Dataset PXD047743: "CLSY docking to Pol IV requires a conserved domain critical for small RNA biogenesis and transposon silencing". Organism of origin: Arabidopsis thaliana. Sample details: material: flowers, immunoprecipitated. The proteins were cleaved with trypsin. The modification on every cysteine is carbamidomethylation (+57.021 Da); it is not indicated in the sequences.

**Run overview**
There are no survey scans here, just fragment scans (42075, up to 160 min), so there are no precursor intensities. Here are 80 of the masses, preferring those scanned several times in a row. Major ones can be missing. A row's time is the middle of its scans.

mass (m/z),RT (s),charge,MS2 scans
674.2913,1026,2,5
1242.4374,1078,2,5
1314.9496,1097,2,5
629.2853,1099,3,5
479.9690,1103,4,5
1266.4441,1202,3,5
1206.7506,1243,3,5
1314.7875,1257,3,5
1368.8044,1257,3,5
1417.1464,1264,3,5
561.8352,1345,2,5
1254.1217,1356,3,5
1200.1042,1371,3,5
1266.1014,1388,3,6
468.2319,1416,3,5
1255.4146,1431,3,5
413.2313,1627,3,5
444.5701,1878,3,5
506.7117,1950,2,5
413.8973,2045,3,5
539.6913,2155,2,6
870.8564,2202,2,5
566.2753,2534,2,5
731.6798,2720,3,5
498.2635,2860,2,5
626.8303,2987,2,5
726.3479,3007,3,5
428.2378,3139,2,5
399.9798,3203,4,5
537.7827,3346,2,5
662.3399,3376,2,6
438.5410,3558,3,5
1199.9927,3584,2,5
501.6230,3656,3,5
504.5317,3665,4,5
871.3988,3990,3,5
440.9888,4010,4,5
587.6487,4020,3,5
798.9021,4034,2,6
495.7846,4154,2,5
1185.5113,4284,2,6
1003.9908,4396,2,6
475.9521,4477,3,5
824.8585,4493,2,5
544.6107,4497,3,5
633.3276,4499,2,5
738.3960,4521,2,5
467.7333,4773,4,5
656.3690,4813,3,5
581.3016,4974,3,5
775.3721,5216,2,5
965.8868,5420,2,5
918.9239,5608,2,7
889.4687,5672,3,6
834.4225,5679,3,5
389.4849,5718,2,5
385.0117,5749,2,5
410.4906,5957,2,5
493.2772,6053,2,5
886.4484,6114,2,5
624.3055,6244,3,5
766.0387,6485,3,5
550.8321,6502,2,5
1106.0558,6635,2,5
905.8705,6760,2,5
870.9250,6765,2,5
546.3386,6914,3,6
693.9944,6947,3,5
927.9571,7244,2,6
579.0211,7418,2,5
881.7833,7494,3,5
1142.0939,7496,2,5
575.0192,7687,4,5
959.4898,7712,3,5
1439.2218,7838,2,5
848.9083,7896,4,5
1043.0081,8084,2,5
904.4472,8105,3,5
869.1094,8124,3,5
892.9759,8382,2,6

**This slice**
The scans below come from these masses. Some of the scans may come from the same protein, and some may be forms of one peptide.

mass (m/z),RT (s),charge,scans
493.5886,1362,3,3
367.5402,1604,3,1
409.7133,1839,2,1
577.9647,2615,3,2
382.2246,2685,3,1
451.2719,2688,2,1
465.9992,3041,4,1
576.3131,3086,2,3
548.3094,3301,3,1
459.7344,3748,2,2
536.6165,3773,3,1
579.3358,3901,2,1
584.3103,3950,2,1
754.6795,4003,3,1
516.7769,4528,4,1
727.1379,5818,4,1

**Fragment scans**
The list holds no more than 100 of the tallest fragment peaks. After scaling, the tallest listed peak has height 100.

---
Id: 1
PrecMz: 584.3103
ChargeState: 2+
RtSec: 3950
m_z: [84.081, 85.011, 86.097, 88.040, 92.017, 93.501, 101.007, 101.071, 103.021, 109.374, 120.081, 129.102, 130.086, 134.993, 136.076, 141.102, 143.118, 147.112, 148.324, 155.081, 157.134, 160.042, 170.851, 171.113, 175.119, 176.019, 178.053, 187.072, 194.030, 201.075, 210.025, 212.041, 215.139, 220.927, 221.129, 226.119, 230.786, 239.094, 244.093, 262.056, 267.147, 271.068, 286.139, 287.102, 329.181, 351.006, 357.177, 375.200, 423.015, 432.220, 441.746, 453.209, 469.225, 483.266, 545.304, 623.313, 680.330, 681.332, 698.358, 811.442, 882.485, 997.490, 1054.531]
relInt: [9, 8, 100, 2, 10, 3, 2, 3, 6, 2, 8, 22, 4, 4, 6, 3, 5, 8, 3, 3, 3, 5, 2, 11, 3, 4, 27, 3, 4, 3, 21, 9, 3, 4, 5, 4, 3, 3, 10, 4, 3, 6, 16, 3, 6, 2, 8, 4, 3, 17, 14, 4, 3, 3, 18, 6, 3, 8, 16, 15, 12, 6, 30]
Fragment ions: 147.112 -> y1; 375.200 -> y4; 432.220 -> y5; 545.304 -> y6; 698.358 -> y7; 811.442 -> y8; 882.485 -> y9; 441.746 -> y9^2+; 1054.531 -> y11; 171.113 -> b2; 286.139 -> b3; 357.177 -> b4; 623.313 -> b6; 129.102 -> y1-H2O; 130.086 -> y1-NH3; 681.332 -> y7-NH3; 143.118 -> a2; 329.181 -> a4; 187.072 -> internal DA; 244.093 -> internal GDA; 267.147 -> internal LH[Oxidation]; 453.209 -> internal DALH[Oxidation]; 84.081 -> imm. K-NH3; 86.097 -> imm. L/I; 88.040 -> imm. D
Candidates:
* IGDALH[Oxidation]IGGGNK | 90%

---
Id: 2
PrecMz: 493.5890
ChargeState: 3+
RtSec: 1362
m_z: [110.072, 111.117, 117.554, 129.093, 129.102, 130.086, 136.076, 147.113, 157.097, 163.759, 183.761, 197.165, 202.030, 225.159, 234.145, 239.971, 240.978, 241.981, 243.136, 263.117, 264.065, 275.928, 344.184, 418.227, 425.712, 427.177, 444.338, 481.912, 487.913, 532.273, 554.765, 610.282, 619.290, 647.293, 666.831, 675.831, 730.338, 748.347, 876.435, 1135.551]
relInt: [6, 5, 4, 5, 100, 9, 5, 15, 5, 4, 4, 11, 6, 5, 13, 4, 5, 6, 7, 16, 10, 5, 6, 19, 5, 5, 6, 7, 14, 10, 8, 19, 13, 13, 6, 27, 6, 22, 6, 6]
Fragment ions: 147.113 -> y1; 234.145 -> y2; 418.227 -> y4; 532.273 -> y5; 647.293 -> y6; 748.347 -> y7; 876.435 -> y8; 554.765 -> y10^2+; 619.290 -> y11^2+; 675.831 -> y12^2+; 666.831 -> b12^2+; 129.102 -> y1-H2O; 130.086 -> y1-NH3; 730.338 -> y7-H2O; 610.282 -> y11-H2O^2+; 225.159 -> b2-NH3; 487.913 -> prec-NH3^3+; 243.136 -> internal LE; 344.184 -> internal LET
Candidates:
* KLETMKTDNPSSK | 99%

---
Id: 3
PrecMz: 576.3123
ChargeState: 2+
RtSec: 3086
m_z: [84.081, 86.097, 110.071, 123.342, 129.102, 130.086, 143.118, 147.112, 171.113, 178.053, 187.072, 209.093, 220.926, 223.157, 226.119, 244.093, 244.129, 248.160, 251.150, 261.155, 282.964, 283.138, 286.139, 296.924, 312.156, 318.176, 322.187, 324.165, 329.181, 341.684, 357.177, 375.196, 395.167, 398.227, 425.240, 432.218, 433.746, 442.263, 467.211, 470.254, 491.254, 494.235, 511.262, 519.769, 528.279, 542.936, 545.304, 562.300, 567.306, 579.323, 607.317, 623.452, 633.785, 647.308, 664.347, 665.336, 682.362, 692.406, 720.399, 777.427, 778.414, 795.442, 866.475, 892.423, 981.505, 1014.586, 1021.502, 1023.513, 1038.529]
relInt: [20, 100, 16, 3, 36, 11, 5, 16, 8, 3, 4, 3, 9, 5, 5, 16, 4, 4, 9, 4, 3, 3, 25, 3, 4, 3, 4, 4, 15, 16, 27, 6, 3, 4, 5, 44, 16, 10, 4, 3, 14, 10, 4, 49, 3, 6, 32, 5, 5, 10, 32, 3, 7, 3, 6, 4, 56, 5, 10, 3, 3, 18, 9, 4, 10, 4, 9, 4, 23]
Compared with scan 1, the neutral mass is about 16.00 Da lighter. The peaks in common include that scan's b2, b3, b4, y1, y4, y5 and y6. Shifted by that mass, divided by the ion's charge: that scan's b6 to 607.317, y7 to 682.362, y8 to 795.442, y9 to 866.475, y9^2+ to 433.746.
Fragment ions: 147.112 -> y1; 261.155 -> y2; 318.176 -> y3; 375.196 -> y4; 432.218 -> y5; 545.304 -> y6; 682.362 -> y7; 341.684 -> y7^2+; 795.442 -> y8; 398.227 -> y8^2+; 866.475 -> y9; 433.746 -> y9^2+; 981.505 -> y10; 491.254 -> y10^2+; 1038.529 -> y11; 519.769 -> y11^2+; 171.113 -> b2; 286.139 -> b3; 357.177 -> b4; 470.254 -> b5; 607.317 -> b6; 720.399 -> b7; 777.427 -> b8; 129.102 -> y1-H2O; 130.086 -> y1-NH3; 244.129 -> y2-NH3; 528.279 -> y6-NH3; 665.336 -> y7-NH3; 778.414 -> y8-NH3; 1021.502 -> y11-NH3; 511.262 -> y11-NH3^2+; 143.118 -> a2; 329.181 -> a4; 442.263 -> a5; 579.323 -> a6; 692.406 -> a7; 567.306 -> prec-H2O^2+; 187.072 -> internal DA; 223.157 -> internal LH-CO; 244.093 -> internal GDA; 251.150 -> internal LH; 322.187 -> internal ALH; 84.081 -> imm. K-NH3; 86.097 -> imm. L/I; 110.071 -> imm. H
Candidates:
* IGDALHIGGGNK | 99%

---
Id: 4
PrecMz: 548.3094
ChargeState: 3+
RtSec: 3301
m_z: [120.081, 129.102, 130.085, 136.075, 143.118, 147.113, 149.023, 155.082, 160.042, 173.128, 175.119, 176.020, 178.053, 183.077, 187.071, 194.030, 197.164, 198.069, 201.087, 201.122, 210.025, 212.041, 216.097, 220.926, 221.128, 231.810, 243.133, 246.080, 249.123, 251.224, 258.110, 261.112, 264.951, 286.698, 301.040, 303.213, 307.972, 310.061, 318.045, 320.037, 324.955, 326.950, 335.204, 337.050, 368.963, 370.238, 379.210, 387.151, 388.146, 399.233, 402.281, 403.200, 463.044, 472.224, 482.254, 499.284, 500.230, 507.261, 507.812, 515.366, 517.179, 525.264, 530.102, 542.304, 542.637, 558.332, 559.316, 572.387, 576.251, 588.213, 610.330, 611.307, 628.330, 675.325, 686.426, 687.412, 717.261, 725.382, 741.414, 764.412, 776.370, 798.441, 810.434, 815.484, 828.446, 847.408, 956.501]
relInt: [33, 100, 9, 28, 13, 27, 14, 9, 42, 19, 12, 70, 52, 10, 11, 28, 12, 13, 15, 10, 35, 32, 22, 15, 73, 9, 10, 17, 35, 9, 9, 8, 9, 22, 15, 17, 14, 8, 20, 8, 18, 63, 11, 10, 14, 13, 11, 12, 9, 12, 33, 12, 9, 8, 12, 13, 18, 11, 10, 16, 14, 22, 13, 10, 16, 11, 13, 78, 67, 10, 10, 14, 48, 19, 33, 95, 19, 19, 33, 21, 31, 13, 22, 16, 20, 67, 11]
Fragment ions: 147.113 -> y1; 303.213 -> y2; 402.281 -> y3; 515.366 -> y4; 572.387 -> y5; 286.698 -> y5^2+; 687.412 -> y6; 815.484 -> y7; 370.238 -> b3; 499.284 -> b4; 628.330 -> b5; 741.414 -> b6; 828.446 -> b7; 956.501 -> b8; 129.102 -> y1-H2O; 130.085 -> y1-NH3; 798.441 -> y7-NH3; 482.254 -> b4-NH3; 611.307 -> b5-NH3; 810.434 -> b7-H2O; 542.304 -> prec-H2O^3+; 542.637 -> prec-NH3^3+; 387.151 -> internal QEE; 388.146 -> internal SQN[Deamidated]G; 500.230 -> internal LQEE
Candidates:
* KLQEELSQN[Deamidated]GIVRK | 90%

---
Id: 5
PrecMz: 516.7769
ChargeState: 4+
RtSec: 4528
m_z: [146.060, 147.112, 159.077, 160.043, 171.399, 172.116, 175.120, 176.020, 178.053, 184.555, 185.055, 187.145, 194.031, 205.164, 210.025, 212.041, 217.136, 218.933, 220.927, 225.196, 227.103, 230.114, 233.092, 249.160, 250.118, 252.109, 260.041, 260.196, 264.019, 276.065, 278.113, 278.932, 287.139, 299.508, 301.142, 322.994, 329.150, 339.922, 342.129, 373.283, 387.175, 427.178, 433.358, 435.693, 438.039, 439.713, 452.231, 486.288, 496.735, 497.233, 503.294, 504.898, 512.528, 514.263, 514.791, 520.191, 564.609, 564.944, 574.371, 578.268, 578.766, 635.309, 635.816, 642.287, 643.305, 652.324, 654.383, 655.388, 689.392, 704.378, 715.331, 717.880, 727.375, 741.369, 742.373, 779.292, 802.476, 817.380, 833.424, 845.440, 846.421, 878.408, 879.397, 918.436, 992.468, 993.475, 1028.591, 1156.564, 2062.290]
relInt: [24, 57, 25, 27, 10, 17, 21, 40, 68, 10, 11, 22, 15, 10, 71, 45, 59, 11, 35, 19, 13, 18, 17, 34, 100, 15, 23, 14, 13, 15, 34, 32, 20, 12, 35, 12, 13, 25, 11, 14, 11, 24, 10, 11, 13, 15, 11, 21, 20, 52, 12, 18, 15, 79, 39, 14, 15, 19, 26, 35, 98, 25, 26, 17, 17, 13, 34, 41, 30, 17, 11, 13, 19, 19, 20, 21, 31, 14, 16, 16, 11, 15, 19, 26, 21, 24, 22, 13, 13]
Fragment ions: 147.112 -> y1; 260.196 -> y2; 373.283 -> y3; 187.145 -> y3^2+; 845.440 -> y7; 514.263 -> b4; 727.375 -> b6; 564.609 -> b14^3+; 717.880 -> y12-NH3^2+; 497.233 -> b4-NH3; 564.944 -> b14^3+ isotope
Candidates:
* VREEVNNLKHNNEDLLK | 60%

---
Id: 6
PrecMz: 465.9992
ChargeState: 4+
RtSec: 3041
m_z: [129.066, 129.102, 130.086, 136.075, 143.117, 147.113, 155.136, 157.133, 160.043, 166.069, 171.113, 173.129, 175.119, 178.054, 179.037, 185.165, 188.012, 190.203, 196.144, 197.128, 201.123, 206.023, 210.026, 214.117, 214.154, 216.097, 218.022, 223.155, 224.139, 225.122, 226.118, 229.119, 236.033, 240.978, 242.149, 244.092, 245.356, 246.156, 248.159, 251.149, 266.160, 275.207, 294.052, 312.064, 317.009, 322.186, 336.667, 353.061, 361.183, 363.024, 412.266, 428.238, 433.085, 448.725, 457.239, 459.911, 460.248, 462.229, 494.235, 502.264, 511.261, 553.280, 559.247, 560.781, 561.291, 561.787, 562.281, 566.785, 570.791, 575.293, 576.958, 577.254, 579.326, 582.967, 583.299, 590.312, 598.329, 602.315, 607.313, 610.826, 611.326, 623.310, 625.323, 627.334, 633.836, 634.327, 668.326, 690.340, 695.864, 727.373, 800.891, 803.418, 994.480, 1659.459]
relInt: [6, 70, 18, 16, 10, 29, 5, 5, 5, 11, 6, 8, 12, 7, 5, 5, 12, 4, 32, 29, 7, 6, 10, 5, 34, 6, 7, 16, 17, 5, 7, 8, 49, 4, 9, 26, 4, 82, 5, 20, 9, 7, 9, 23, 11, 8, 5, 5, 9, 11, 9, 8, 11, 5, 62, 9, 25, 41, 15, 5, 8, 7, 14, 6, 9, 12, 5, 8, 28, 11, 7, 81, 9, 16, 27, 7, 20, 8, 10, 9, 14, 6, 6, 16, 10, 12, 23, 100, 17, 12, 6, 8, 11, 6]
Fragment ions: 147.113 -> y1; 275.207 -> y2; 412.266 -> y3; 598.329 -> y5; 727.373 -> y6; 428.238 -> y7^2+; 570.791 -> y11^2+; 627.334 -> y12^2+; 695.864 -> y13^2+; 582.967 -> y17^3+; 171.113 -> b2; 607.313 -> b6; 129.102 -> y1-H2O; 130.086 -> y1-NH3; 561.787 -> y11-H2O^2+; 562.281 -> y11-NH3^2+; 623.310 -> b13-NH3^2+; 143.117 -> a2; 579.326 -> a6; 583.299 -> y17^3+ isotope
Candidates:
* IGDALHIGGGNKEGEHKK via the M+1 peak | 99%

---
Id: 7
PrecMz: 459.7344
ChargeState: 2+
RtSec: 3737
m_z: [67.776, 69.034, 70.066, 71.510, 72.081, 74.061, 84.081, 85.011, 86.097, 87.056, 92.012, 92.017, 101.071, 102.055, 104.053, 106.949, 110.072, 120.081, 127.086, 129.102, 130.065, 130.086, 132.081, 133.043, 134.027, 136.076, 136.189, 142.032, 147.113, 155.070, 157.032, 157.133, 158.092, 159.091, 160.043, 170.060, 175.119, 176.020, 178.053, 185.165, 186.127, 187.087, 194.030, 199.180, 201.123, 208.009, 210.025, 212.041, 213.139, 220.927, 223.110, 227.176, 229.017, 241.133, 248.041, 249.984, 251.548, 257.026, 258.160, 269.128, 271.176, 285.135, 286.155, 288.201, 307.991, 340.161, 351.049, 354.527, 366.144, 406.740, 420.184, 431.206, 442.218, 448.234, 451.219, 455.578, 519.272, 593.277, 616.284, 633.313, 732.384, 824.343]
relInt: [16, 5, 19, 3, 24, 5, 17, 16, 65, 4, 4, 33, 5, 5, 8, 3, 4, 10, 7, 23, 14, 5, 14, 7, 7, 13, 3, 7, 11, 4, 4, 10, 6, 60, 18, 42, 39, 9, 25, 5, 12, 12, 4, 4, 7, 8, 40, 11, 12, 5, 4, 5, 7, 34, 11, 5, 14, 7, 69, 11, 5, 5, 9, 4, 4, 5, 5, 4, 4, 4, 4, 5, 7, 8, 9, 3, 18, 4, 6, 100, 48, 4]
Fragment ions: 175.119 -> y1; 288.201 -> y2; 448.234 -> y3; 519.272 -> y4; 633.313 -> y5; 732.384 -> y6; 286.155 -> b2; 158.092 -> y1-NH3; 271.176 -> y2-NH3; 431.206 -> y3-NH3; 616.284 -> y5-NH3; 258.160 -> a2; 451.219 -> prec-NH3^2+; 72.081 -> imm. V; 86.097 -> imm. L/I; 87.056 -> imm. N; 133.043 -> imm. C(cam); 159.091 -> imm. W
Candidates:
* WVNACLR | 99%

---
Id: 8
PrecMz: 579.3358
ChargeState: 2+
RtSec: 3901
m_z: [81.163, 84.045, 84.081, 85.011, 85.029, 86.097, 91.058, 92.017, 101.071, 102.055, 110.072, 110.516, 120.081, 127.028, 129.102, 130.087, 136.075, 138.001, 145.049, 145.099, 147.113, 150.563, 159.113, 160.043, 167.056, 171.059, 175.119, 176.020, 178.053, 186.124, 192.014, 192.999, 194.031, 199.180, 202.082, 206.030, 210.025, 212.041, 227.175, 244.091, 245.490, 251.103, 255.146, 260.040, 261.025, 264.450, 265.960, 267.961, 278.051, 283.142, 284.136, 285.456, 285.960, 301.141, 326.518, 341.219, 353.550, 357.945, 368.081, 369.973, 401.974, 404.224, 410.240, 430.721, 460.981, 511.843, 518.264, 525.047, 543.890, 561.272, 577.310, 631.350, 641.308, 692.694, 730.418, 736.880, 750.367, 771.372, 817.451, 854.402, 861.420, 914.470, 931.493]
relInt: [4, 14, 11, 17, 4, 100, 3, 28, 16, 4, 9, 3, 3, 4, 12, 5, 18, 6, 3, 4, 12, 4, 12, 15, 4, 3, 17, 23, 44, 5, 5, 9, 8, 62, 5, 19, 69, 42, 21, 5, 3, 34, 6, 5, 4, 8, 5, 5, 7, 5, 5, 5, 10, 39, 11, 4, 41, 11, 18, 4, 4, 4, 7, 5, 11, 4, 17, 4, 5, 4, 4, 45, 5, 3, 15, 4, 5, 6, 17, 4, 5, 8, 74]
Fragment ions: 175.119 -> y1; 404.224 -> y3; 518.264 -> y4; 631.350 -> y5; 730.418 -> y6; 817.451 -> y7; 931.493 -> y8; 227.175 -> b2; 341.219 -> b3; 914.470 -> y8-NH3; 410.240 -> b4-H2O; 199.180 -> a2; 84.045 -> imm. Q-NH3; 86.097 -> imm. L/I; 101.071 -> imm. Q
Candidates:
* LINSVINQTR | 99%

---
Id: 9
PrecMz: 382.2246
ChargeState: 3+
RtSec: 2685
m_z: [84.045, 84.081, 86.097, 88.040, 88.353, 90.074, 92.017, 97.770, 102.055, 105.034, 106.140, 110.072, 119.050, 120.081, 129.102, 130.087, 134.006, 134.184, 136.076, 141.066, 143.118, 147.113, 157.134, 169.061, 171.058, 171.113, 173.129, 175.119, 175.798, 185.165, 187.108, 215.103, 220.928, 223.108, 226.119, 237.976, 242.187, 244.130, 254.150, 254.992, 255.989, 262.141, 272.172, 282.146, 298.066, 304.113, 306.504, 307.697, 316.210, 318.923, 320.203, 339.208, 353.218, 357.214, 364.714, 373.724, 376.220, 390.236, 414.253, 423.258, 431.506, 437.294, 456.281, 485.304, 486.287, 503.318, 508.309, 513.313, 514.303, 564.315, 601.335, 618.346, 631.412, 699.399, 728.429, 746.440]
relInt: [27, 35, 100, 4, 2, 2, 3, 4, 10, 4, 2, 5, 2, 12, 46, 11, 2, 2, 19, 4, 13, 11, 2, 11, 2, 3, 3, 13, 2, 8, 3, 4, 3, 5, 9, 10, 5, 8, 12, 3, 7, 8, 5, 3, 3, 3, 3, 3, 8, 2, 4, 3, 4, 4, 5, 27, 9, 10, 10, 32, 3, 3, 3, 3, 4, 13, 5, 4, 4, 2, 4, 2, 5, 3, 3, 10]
Fragment ions: 147.113 -> y1; 262.141 -> y2; 390.236 -> y3; 503.318 -> y4; 631.412 -> y5; 316.210 -> y5^2+; 746.440 -> y6; 373.724 -> y6^2+; 423.258 -> y7^2+; 320.203 -> y8^3+; 508.309 -> y9^2+; 339.208 -> y9^3+; 129.102 -> y1-H2O; 130.087 -> y1-NH3; 244.130 -> y2-H2O; 187.108 -> y3-NH3^2+; 485.304 -> y4-H2O; 486.287 -> y4-NH3; 307.697 -> y5-NH3^2+; 728.429 -> y6-H2O; 364.714 -> y6-H2O^2+; 414.253 -> y7-H2O^2+; 169.061 -> b2-H2O; 282.146 -> b3-H2O; 102.055 -> a1; 376.220 -> prec-H2O^3+; 143.118 -> internal GI-CO; 171.113 -> internal GI; 215.103 -> internal VD; 242.187 -> internal KI; 357.214 -> internal DKI; 456.281 -> internal IVDK; 84.045 -> imm. E-H2O; 84.081 -> imm. K-NH3; 86.097 -> imm. L/I; 88.040 -> imm. D
Candidates:
* EGIVDKIKDK | 99%

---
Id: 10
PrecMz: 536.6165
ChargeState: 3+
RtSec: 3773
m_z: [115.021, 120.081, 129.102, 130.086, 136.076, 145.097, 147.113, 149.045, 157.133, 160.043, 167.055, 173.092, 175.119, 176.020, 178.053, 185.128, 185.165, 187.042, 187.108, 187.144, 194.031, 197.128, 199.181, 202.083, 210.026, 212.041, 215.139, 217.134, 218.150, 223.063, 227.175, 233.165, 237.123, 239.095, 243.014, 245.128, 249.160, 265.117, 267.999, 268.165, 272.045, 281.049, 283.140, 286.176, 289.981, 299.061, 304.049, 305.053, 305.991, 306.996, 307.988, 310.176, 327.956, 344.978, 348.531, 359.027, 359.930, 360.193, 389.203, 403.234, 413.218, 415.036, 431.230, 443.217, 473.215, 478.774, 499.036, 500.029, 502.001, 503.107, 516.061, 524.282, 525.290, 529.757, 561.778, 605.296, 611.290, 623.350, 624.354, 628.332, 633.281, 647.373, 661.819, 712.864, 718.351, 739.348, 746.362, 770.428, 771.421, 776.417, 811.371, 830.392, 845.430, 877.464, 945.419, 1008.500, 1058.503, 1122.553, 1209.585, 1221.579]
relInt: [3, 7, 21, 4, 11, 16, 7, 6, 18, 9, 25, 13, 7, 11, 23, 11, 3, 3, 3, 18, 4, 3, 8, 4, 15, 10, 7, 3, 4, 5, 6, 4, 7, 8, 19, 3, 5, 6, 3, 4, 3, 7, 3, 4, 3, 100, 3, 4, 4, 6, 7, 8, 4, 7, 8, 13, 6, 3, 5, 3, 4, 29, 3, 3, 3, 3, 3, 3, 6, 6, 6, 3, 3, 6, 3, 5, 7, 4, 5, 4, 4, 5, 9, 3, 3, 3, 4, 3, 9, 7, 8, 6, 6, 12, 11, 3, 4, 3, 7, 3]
Fragment ions: 147.113 -> y1; 218.150 -> y2; 647.373 -> y6; 776.417 -> y7; 877.464 -> y8; 1008.500 -> y9; 1122.553 -> y10; 561.778 -> y10^2+; 1209.585 -> y11; 605.296 -> y11^2+; 185.128 -> b2; 286.176 -> b3; 129.102 -> y1-H2O; 130.086 -> y1-NH3; 268.165 -> b3-H2O; 157.133 -> a2
Candidates:
* IATLSNMTESDKVAK | 90%
Probably co-isolated: TALTYIDSDGKMHR (3+), giving 173.092 -> b2; 175.119 -> y1; 443.217 -> y3; 628.332 -> y5; 830.392 -> y7; 945.419 -> y8; 1058.503 -> y9

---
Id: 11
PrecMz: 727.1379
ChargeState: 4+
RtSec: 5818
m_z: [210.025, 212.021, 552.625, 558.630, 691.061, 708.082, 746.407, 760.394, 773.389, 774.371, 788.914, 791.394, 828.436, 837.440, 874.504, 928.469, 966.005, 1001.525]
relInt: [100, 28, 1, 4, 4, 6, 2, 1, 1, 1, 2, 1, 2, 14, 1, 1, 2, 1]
Fragment ions: 746.407 -> y7; 874.504 -> y8; 760.394 -> y14^2+; 788.914 -> y15^2+; 837.440 -> y16^2+; 558.630 -> y16^3+; 966.005 -> y19^2+; 1001.525 -> y20^2+; 791.394 -> b7; 828.436 -> y16-H2O^2+; 773.389 -> b7-H2O; 774.371 -> b7-NH3
Candidates:
* VLTNYEAIASGLPGTSSQIEKPKSETGK | 90%

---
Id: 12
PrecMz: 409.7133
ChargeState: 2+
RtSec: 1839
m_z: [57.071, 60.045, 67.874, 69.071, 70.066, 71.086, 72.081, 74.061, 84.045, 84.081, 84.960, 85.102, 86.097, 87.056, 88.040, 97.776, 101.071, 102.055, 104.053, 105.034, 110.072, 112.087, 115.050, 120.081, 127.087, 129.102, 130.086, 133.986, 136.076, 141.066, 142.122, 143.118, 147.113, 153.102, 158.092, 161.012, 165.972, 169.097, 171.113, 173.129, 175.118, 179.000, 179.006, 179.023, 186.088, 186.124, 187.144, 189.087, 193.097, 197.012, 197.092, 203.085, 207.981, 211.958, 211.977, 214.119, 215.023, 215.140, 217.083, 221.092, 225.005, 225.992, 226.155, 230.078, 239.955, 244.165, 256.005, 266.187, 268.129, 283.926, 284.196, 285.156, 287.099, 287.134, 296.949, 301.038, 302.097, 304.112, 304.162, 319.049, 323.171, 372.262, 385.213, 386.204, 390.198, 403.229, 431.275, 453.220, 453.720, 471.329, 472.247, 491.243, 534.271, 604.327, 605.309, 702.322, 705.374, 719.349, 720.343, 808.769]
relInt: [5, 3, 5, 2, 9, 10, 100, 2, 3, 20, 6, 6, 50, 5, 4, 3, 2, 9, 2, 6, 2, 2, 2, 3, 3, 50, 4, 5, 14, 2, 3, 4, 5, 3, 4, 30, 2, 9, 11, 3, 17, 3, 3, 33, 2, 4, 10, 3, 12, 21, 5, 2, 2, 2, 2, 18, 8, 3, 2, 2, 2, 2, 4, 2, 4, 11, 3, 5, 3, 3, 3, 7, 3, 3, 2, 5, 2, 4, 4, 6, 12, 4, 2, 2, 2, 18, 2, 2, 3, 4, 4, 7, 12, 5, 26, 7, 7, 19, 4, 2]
Fragment ions: 175.118 -> y1; 304.162 -> y2; 403.229 -> y3; 534.271 -> y4; 605.309 -> y5; 719.349 -> y6; 214.119 -> b2; 285.156 -> b3; 158.092 -> y1-NH3; 287.134 -> y2-NH3; 386.204 -> y3-NH3; 702.322 -> y6-NH3; 197.092 -> b2-NH3; 268.129 -> b3-NH3; 186.124 -> a2; 72.081 -> imm. V; 84.045 -> imm. E-H2O; 87.056 -> imm. N; 102.055 -> imm. E; 104.053 -> imm. M; 112.087 -> imm. R-NH3
Candidates:
* VNAMVER | 99%

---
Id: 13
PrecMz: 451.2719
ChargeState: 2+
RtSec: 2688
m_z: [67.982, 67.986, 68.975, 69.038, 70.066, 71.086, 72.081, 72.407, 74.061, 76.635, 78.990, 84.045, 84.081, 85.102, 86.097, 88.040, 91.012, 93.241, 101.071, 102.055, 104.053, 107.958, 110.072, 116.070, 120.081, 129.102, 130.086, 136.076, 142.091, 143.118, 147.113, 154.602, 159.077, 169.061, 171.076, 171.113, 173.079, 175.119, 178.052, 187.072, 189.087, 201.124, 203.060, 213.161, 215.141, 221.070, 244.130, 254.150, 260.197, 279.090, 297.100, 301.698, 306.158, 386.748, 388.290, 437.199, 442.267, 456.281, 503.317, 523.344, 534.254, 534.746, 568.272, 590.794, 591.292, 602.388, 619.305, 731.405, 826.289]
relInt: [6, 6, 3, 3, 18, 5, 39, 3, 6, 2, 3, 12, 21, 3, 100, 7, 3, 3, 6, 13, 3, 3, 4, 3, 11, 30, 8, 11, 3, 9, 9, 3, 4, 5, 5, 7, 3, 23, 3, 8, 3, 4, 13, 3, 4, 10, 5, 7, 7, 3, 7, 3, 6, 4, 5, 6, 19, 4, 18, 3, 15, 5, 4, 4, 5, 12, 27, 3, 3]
Compared with scan 9, this peptide measures about 243.12 Da lighter. Recurring here: scan 9's y1. Moved by the same mass, divided by the ion's charge: scan 9's y4 to 260.197 (y2 here), y5 to 388.290 (y3 here), y6 to 503.317 (y4 here), y7^2+ to 301.698 (y5^2+ here), y9^2+ to 386.748 (y7^2+ here).
Fragment ions: 147.113 -> y1; 260.197 -> y2; 388.290 -> y3; 503.317 -> y4; 602.388 -> y5; 301.698 -> y5^2+; 386.748 -> y7^2+; 187.072 -> b2; 129.102 -> y1-H2O; 130.086 -> y1-NH3; 169.061 -> b2-H2O; 102.055 -> a1; 159.077 -> a2; 442.267 -> prec-H2O^2+; 143.118 -> internal GI-CO; 171.113 -> internal GI; 213.161 -> internal IV; 244.130 -> internal DK; 456.281 -> internal IVDK; 72.081 -> imm. V; 84.045 -> imm. E-H2O; 84.081 -> imm. K-NH3; 86.097 -> imm. L/I; 88.040 -> imm. D
Candidates:
* EGIVDKIK | 99%

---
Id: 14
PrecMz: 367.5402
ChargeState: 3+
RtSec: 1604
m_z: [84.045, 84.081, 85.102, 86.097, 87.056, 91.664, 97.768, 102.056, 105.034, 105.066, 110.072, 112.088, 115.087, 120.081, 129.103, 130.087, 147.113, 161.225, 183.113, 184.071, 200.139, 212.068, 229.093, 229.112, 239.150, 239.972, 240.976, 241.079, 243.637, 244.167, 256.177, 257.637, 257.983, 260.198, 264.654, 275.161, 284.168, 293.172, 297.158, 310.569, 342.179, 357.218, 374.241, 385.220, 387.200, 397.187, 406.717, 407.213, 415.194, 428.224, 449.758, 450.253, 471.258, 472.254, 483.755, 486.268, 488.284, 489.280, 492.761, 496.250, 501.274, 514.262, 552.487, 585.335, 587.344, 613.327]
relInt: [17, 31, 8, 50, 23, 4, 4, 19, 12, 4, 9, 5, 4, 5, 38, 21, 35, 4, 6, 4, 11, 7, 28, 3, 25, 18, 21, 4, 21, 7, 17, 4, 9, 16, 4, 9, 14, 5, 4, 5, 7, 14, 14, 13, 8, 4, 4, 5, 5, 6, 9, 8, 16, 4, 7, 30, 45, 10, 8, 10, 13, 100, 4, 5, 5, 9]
Fragment ions: 147.113 -> y1; 260.198 -> y2; 374.241 -> y3; 488.284 -> y4; 501.274 -> y8^2+; 256.177 -> b2; 385.220 -> b3; 514.262 -> b4; 257.637 -> b4^2+; 613.327 -> b5; 129.103 -> y1-H2O; 130.087 -> y1-NH3; 471.258 -> y4-NH3; 492.761 -> y8-NH3^2+; 239.150 -> b2-NH3; 496.250 -> b4-H2O; 486.268 -> a4; 585.335 -> a5; 229.093 -> internal NN; 342.179 -> internal NNL; 397.187 -> internal REE-H2O; 415.194 -> internal REE; 84.045 -> imm. E-H2O; 84.081 -> imm. K-NH3; 86.097 -> imm. L/I; 87.056 -> imm. N; 102.056 -> imm. E; 112.088 -> imm. R-NH3
Candidates:
* VREEVNNLK | 99%

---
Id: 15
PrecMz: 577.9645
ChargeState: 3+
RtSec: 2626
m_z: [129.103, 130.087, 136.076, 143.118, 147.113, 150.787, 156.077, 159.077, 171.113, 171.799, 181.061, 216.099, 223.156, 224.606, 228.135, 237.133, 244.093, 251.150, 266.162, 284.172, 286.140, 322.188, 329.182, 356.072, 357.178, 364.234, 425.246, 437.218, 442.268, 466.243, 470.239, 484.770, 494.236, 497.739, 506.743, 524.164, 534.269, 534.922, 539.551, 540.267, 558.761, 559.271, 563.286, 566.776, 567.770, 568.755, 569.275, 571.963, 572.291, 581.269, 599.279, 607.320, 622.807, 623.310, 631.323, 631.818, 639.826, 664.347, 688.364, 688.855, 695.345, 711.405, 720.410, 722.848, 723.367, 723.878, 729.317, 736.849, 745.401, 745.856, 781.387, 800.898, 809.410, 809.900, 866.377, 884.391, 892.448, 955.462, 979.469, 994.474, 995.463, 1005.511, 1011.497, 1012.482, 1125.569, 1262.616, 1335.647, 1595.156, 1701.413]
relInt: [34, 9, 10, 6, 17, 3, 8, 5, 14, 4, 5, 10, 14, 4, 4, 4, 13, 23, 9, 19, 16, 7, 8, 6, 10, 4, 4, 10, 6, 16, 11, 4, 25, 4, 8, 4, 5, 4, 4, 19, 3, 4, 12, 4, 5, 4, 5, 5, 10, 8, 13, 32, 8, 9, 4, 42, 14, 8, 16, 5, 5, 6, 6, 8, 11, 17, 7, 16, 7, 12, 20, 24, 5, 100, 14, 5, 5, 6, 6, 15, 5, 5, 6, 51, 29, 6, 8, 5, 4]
Compared with scan 3, the neutral mass is about 580.26 Da heavier. The peaks in common include scan 3's b2, b3, b4, b6, b7 and y1. Moved by the same mass, divided by the ion's charge: scan 3's y4 to 955.462 (y9 here), y5 to 1012.482 (y10 here), y6 to 1125.569 (y11 here), y7 to 1262.616 (y12 here), y8^2+ to 688.364 (y13^2+ here).
Fragment ions: 147.113 -> y1; 284.172 -> y2; 470.239 -> y4; 599.279 -> y5; 955.462 -> y9; 1012.482 -> y10; 506.743 -> y10^2+; 1125.569 -> y11; 563.286 -> y11^2+; 1262.616 -> y12; 688.364 -> y13^2+; 723.878 -> y14^2+; 781.387 -> y15^2+; 809.900 -> y16^2+; 540.267 -> y16^3+; 171.113 -> b2; 286.140 -> b3; 357.178 -> b4; 607.320 -> b6; 720.410 -> b7; 1005.511 -> b11; 129.103 -> y1-H2O; 130.087 -> y1-NH3; 266.162 -> y2-H2O; 581.269 -> y5-H2O; 994.474 -> y10-H2O; 995.463 -> y10-NH3; 497.739 -> y10-H2O^2+; 622.807 -> y12-H2O^2+; 800.898 -> y16-H2O^2+; 623.310 -> b13-NH3^2+; 143.118 -> a2; 329.182 -> a4; 571.963 -> prec-H2O^3+; 572.291 -> prec-NH3^3+; 223.156 -> internal LH-CO; 228.135 -> internal IGG; 244.093 -> internal GDA; 251.150 -> internal LH; 322.188 -> internal ALH; 364.234 -> internal LHI; 437.218 -> internal DALH
Candidates:
* IGDALHIGGGNKEGEHK | 99%

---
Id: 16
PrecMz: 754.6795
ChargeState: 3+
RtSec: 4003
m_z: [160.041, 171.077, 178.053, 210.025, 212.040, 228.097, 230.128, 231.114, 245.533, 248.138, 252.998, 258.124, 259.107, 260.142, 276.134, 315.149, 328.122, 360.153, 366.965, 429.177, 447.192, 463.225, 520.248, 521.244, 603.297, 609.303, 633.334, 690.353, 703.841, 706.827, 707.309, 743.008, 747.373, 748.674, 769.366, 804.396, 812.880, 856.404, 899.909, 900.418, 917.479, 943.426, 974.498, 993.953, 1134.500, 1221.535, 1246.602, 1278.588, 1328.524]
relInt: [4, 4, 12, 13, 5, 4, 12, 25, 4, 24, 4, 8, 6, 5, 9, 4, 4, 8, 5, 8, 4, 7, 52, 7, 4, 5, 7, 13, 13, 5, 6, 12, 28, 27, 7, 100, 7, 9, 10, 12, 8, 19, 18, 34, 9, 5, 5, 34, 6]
Fragment ions: 463.225 -> y5; 520.248 -> y6; 633.334 -> y7; 690.353 -> y8; 747.373 -> y9; 804.396 -> y10; 917.479 -> y11; 974.498 -> y12; 1278.588 -> y15; 703.841 -> y16^2+; 769.366 -> y17^2+; 812.880 -> y18^2+; 856.404 -> y19^2+; 899.909 -> y20^2+; 943.426 -> y21^2+; 993.953 -> y22^2+; 276.134 -> b2; 521.244 -> b10^2+; 900.418 -> b19^2+; 258.124 -> b2-H2O; 259.107 -> b2-NH3; 360.153 -> b3-NH3; 447.192 -> b4-NH3; 707.309 -> b7-H2O; 1328.524 -> b13-NH3; 248.138 -> a2; 748.674 -> prec-H2O^3+; 260.142 -> internal MK
Candidates:
* QFTSSSSMKGSCGIGGGIGGGSSR | 99%

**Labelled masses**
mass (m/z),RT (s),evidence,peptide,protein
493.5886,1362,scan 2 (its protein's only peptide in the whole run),KLETMKTDNPSSK,Calcium load-activated calcium channel (Q8LDF3) (rests on one peptide)
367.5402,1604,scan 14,VREEVNNLK,CHUP1
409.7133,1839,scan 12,VNAMVER,TOL9
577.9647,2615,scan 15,IGDALHIGGGNKEGEHK,HIRD11
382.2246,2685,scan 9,EGIVDKIKDK,HIRD11
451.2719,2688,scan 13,EGIVDKIK,HIRD11
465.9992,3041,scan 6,IGDALHIGGGNKEGEHKK via the M+1 peak,HIRD11
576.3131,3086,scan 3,IGDALHIGGGNK,HIRD11
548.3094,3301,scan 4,KLQEELSQN[Deamidated]GIVRK,CHUP1
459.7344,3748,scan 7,WVNACLR,CHUP1
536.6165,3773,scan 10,IATLSNMTESDKVAK,CHUP1
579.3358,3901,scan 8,LINSVINQTR,CHUP1
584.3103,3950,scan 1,IGDALH[Oxidation]IGGGNK,HIRD11
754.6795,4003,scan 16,QFTSSSSMKGSCGIGGGIGGGSSR,"KRT14 of Homo sapiens (or a close relative), a contaminant"
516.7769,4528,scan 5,VREEVNNLKHNNEDLLK (uncertain),"CHUP1, if the peptide is right"
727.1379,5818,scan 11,VLTNYEAIASGLPGTSSQIEKPKSETGK,TOL9

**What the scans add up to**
- Scans 1, 3, 6, 9, 13 and 15: 5 peptides of Dehydrin HIRD11 (HIRD11, Q9SLJ2). These scans cover residues 8-25 and 43-52 of its 98 residues.
- Scans 4, 7, 8, 10 and 14: 5 peptides of Protein CHUP1, chloroplastic (CHUP1, Q9LI74). These scans cover residues 68-77, 195-208, 301-324 and 353-359 of its 1004 residues. Scan 5 may belong here too.
- Scans 11 and 12: 2 peptides of TOM1-like protein 9 (TOL9, Q8L860). These scans cover residues 2-8 and 259-286 of its 675 residues.